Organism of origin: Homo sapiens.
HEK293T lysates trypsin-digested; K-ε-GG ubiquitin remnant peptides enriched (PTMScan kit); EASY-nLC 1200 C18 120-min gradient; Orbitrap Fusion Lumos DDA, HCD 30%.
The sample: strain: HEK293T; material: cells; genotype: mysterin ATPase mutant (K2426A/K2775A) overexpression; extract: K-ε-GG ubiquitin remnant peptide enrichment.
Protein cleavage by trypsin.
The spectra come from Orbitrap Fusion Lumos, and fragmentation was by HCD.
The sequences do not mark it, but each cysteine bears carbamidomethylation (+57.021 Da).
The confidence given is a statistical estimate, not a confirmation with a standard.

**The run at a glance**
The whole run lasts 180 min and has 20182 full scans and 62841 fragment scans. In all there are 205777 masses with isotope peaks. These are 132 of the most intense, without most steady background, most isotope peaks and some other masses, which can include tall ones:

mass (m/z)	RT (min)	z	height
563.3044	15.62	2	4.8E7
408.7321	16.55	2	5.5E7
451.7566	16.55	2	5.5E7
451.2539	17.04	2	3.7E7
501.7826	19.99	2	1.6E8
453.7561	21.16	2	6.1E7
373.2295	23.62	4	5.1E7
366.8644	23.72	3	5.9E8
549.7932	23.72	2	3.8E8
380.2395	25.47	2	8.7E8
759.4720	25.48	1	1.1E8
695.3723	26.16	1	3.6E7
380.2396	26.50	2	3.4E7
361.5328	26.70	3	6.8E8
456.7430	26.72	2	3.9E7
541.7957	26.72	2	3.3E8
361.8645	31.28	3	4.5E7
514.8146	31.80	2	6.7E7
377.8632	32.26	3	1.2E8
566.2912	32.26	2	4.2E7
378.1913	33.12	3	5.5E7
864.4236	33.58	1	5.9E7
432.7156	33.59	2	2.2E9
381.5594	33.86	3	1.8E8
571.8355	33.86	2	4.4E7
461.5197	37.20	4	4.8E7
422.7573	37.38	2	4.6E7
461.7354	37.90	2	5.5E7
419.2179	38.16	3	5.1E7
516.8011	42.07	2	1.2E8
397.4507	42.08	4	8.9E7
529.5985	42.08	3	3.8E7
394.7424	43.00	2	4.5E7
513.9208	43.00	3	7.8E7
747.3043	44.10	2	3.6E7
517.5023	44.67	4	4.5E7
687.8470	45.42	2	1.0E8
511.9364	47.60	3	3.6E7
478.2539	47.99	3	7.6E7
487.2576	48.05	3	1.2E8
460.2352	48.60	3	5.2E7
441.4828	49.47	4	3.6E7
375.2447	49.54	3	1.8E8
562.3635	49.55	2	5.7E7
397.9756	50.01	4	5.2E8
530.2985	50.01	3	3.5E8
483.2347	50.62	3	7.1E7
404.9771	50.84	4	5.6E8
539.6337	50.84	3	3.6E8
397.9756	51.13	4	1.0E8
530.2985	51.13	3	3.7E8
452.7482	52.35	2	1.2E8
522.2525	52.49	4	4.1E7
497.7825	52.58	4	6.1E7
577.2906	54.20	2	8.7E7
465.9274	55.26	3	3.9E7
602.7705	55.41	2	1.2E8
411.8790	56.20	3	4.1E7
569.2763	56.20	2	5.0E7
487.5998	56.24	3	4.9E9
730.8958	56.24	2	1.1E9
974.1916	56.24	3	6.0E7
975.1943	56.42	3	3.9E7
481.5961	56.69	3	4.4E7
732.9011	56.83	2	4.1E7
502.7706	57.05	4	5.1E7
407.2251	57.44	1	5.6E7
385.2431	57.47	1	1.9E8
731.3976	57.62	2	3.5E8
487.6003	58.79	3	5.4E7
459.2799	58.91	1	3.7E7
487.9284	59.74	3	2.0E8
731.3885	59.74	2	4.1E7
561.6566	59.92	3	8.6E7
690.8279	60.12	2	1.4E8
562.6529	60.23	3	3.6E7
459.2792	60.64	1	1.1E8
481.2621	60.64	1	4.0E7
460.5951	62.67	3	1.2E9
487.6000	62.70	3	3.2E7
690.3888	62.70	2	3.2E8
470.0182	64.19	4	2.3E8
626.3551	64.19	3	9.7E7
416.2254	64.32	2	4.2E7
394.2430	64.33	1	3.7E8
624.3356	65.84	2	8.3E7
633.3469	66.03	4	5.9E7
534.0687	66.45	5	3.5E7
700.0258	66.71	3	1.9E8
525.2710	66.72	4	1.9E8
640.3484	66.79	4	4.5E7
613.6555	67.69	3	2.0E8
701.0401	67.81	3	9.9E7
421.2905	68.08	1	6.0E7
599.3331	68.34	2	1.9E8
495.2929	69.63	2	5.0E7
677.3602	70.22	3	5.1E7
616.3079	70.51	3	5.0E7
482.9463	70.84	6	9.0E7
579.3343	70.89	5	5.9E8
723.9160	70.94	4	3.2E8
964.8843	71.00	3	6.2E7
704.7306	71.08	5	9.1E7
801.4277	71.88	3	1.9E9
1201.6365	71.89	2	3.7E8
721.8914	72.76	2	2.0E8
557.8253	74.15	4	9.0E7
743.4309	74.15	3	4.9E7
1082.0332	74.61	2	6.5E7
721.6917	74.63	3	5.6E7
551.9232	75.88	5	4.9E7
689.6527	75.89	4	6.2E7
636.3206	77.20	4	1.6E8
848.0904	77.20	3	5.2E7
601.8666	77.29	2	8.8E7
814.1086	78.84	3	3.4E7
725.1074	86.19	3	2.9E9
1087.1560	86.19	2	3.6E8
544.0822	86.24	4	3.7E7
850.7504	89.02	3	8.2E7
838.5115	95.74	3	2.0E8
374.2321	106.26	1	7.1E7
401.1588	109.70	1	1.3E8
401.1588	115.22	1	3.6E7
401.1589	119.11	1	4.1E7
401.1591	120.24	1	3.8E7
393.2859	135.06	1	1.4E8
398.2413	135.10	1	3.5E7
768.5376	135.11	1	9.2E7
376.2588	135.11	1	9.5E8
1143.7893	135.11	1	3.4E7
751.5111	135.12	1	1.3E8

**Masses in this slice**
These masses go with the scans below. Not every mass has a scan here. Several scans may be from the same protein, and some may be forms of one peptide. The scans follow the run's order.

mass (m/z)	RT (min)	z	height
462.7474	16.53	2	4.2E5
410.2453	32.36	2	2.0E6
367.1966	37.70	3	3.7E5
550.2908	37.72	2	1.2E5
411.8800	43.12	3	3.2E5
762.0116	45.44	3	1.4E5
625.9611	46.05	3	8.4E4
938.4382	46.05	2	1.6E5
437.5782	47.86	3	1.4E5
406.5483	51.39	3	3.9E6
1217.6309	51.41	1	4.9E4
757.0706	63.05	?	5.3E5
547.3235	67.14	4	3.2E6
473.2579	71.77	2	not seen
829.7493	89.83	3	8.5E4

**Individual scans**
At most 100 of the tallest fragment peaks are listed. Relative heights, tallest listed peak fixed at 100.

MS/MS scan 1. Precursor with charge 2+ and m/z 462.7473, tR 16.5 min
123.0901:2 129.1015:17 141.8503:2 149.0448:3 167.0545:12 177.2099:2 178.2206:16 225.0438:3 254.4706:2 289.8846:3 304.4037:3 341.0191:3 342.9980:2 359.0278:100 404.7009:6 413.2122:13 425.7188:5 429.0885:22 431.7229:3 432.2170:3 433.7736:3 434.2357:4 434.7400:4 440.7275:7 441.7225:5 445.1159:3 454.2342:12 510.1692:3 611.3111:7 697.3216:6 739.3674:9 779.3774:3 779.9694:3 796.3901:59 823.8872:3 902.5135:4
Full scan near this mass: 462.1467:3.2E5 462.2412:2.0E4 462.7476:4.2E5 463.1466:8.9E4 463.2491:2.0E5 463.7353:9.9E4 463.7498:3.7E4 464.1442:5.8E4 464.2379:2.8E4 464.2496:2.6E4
Putative peptide: unidentified

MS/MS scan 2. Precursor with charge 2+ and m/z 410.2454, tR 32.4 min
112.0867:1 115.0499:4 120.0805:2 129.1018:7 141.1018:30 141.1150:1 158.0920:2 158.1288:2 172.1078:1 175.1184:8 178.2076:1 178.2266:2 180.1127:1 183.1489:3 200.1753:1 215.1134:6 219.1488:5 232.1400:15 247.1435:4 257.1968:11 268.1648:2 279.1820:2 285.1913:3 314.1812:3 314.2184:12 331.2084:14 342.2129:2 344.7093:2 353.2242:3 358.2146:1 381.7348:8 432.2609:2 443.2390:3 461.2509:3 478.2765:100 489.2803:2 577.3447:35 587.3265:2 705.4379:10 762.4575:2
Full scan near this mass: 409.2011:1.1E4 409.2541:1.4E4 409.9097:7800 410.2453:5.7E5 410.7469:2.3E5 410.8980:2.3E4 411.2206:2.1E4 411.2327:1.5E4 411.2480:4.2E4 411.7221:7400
Putative peptide: not identified

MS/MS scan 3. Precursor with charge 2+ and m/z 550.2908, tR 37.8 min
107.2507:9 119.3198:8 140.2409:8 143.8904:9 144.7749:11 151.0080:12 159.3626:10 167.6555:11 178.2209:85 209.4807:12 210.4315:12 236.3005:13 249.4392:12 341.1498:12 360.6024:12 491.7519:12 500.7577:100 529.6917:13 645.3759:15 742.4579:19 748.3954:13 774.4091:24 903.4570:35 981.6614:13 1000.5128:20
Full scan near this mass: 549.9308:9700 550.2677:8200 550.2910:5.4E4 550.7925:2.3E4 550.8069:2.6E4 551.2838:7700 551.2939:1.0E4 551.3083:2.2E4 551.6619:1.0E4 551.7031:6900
Putative peptide: VPEEDLK[GG]R (0.99)
Fragment annotation:
y7-H2O 2+: 491.7519
y7 2+: 500.7577
y4: 645.3759
y5: 774.4091
y6: 903.4570
y7: 1000.5128

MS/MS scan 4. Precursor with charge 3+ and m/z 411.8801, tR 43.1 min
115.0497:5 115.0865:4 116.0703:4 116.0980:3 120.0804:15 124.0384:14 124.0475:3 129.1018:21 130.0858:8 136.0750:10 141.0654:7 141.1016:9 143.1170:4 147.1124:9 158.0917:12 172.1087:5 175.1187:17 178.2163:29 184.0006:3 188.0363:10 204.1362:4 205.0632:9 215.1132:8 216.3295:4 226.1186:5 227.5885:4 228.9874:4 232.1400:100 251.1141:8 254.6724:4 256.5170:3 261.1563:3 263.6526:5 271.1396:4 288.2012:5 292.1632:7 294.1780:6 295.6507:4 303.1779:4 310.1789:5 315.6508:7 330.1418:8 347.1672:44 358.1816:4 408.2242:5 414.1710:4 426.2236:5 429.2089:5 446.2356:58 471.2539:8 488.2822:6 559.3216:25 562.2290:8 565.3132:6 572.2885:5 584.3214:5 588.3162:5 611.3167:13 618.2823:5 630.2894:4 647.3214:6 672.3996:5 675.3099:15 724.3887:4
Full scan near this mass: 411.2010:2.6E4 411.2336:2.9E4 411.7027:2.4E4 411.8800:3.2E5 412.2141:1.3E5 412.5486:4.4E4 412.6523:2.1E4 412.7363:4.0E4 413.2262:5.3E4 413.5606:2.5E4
Putative peptide: GM[Oxidation]DK[GG]LIVDGR (0.99)
Fragment annotation:
b2-CH4SO: 141.0654
y1-NH3: 158.0917
y1: 175.1187
b2: 205.0632
y2-NH3: 215.1132
y2: 232.1400
y3-NH3: 330.1418
y3: 347.1672
y4-NH3: 429.2089
y4: 446.2356
internal DK[GG]L: 471.2539
y5: 559.3216
b4: 562.2290
b5-CH4SO: 611.3167
a5: 647.3214
y6: 672.3996
b5: 675.3099

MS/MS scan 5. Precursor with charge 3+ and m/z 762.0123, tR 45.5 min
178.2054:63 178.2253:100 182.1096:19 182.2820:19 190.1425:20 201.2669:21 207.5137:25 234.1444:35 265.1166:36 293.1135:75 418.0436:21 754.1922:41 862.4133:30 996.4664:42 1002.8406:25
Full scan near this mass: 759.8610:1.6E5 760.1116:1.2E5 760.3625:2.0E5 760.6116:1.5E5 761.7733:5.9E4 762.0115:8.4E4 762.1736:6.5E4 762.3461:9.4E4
Putative peptide: YEVSK[GG]SENENQEQIEESK (0.60)
Fragment annotation:
y2: 234.1444
a2: 265.1166
b2: 293.1135
y7: 862.4133
y16 2+: 996.4664

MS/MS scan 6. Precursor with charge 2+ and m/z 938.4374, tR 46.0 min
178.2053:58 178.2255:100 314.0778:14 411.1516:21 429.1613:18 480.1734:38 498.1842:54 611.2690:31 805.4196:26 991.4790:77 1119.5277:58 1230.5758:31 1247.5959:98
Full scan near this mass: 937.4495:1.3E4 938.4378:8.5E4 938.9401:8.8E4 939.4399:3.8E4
Putative peptide: [Gln->pyro-Glu]-QDTTSIQQGETASK[GG]ER (0.90)
Fragment annotation:
b4-H2O: 411.1516
b4: 429.1613
b5-H2O: 498.1842
b6-H2O: 611.2690
y6: 805.4196
y8: 991.4790
y9: 1119.5277
y10-NH3: 1230.5758
y10: 1247.5959

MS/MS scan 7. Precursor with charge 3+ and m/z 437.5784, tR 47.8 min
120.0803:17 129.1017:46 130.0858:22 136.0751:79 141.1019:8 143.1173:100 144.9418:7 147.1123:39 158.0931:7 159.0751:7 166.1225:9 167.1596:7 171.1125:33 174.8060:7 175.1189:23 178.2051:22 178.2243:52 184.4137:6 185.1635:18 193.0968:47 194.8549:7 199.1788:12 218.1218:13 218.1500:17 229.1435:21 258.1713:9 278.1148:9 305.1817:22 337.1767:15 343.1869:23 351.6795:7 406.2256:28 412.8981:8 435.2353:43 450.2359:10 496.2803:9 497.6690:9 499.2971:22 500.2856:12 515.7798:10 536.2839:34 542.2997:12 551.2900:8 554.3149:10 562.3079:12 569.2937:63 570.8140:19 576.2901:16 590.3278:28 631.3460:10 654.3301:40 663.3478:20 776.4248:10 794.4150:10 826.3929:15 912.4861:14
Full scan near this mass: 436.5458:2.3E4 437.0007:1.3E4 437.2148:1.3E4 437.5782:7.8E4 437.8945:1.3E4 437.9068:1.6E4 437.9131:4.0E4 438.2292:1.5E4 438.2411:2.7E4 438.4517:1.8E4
Putative peptide: no reliable match

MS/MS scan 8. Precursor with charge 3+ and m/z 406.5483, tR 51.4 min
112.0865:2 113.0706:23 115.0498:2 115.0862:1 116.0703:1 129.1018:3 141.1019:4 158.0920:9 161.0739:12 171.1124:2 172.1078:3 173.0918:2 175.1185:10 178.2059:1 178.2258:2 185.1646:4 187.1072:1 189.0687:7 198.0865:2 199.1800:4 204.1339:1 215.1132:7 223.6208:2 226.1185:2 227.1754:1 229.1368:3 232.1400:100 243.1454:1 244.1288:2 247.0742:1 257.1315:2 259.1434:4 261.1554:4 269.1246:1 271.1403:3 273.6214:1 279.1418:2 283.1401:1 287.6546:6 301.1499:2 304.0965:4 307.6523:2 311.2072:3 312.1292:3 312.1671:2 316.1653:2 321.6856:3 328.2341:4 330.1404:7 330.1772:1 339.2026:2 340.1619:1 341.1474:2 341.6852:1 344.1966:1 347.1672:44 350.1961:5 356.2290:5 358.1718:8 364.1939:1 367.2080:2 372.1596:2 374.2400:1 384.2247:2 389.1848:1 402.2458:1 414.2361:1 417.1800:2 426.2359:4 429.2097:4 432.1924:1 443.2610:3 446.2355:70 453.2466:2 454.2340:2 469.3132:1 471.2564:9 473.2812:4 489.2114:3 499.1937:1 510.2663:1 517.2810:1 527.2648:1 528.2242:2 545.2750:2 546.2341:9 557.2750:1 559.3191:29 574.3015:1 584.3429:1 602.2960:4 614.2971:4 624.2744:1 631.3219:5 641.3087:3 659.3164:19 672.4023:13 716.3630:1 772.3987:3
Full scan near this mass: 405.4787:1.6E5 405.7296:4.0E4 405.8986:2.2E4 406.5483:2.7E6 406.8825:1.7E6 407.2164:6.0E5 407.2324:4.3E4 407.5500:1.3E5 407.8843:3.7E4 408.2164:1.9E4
Relative to scan 4, this peptide measures about 16.00 Da lighter. Recurring here: that scan's y1, y2, y3, y4, y5 and y6. Moved by the same mass: scan 4's b2 to 189.0687, b4 to 546.2341, b5 to 659.3164.
Putative peptide: GMDK[GG]LIVDGR (0.99)
Fragment annotation:
immonium R-NH3: 112.0865
y1-NH3: 158.0920
a2: 161.0739
y1: 175.1185
b2: 189.0687
internal LI-CO: 199.1800
y2-NH3: 215.1132
y4 2+: 223.6208
internal LI: 227.1754
y2: 232.1400
internal MD: 247.0742
b4 2+: 273.6214
b3: 304.0965
internal K[GG]L-CO: 328.2341
y3-NH3: 330.1404
internal DK[GG]-CO: 330.1772
y3: 347.1672
internal K[GG]L: 356.2290
internal DK[GG]: 358.1718
y4-NH3: 429.2097
y4: 446.2355
internal K[GG]LI: 469.3132
internal DK[GG]L: 471.2564
internal MDK[GG]: 489.2114
b4-H2O: 528.2242
b4: 546.2341
y5: 559.3191
internal DK[GG]LI: 584.3429
internal MDK[GG]L: 602.2960
a5: 631.3219
b5-H2O: 641.3087
b5: 659.3164
y6: 672.4023
b6: 772.3987

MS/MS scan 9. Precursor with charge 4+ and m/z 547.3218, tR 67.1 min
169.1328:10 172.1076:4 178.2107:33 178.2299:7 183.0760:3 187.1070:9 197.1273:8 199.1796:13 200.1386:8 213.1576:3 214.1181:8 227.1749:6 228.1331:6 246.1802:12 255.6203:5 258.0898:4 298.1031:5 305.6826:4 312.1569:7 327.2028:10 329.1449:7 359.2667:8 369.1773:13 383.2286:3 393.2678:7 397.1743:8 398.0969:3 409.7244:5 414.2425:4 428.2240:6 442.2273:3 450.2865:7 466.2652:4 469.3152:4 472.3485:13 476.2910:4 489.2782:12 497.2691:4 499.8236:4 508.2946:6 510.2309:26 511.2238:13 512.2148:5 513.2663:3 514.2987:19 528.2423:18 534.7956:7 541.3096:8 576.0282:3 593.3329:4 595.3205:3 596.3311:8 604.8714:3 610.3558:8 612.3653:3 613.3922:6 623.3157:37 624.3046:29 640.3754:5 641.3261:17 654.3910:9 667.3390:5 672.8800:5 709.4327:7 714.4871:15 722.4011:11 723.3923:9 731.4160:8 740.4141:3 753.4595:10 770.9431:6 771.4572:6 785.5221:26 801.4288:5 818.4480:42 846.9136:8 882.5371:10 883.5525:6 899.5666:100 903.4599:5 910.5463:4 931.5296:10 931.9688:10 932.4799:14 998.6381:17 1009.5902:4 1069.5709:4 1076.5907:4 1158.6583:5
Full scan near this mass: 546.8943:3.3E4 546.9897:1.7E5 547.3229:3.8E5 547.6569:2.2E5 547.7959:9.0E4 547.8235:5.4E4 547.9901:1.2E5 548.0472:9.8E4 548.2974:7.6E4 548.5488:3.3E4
Putative peptide: unknown

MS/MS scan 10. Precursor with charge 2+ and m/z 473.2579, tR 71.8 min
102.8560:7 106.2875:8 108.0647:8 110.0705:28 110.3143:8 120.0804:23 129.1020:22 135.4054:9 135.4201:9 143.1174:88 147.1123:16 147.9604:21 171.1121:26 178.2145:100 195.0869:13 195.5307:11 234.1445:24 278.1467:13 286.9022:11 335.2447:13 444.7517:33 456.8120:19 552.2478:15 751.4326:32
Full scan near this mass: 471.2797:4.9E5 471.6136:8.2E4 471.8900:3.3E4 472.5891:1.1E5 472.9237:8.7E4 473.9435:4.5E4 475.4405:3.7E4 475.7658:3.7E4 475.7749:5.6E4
Putative peptide: no peptide assigned

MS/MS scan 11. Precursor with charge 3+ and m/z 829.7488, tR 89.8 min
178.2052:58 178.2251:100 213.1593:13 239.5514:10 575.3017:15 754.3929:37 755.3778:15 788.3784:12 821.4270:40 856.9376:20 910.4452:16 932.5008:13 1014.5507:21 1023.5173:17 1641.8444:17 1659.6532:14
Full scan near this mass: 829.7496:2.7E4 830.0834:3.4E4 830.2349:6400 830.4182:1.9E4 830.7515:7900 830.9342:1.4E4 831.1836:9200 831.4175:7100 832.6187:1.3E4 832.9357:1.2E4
Putative peptide: EAIEAFNAPNSSK[GG]FIFMLSTR (0.60)
Fragment annotation:
y6: 754.3929
y13 2+: 821.4270
y14 2+: 856.9376
y8: 1014.5507
y13: 1641.8444

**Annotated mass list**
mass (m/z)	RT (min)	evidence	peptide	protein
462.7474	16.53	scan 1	unlabelled	-
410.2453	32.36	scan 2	unlabelled	-
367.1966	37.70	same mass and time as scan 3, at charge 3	VPEEDLK[GG]R	CCT7
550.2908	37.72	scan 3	VPEEDLK[GG]R	CCT7
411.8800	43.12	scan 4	GM[Oxidation]DK[GG]LIVDGR	CCT7
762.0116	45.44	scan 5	YEVSK[GG]SENENQEQIEESK (uncertain)	TMX3, if the peptide is right
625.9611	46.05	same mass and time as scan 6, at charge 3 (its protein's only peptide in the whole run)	[Gln->pyro-Glu]-QDTTSIQQGETASK[GG]ER	SLC35A1 (rests on one peptide)
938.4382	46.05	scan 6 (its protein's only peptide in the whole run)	[Gln->pyro-Glu]-QDTTSIQQGETASK[GG]ER	SLC35A1 (rests on one peptide)
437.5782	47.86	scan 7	unlabelled	-
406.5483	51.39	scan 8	GMDK[GG]LIVDGR	CCT7
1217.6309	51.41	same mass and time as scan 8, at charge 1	GMDK[GG]LIVDGR	CCT7
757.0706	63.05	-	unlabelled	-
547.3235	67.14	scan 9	unlabelled	-
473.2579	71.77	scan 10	unlabelled	-
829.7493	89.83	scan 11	EAIEAFNAPNSSK[GG]FIFMLSTR (uncertain)	SMARCA1, if the peptide is right

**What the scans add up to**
- Scans 3, 4 and 8: 2 peptides of T-complex protein 1 subunit eta (CCT7, Q99832). These scans cover residues 44-53 and 314-321 of its 543 residues.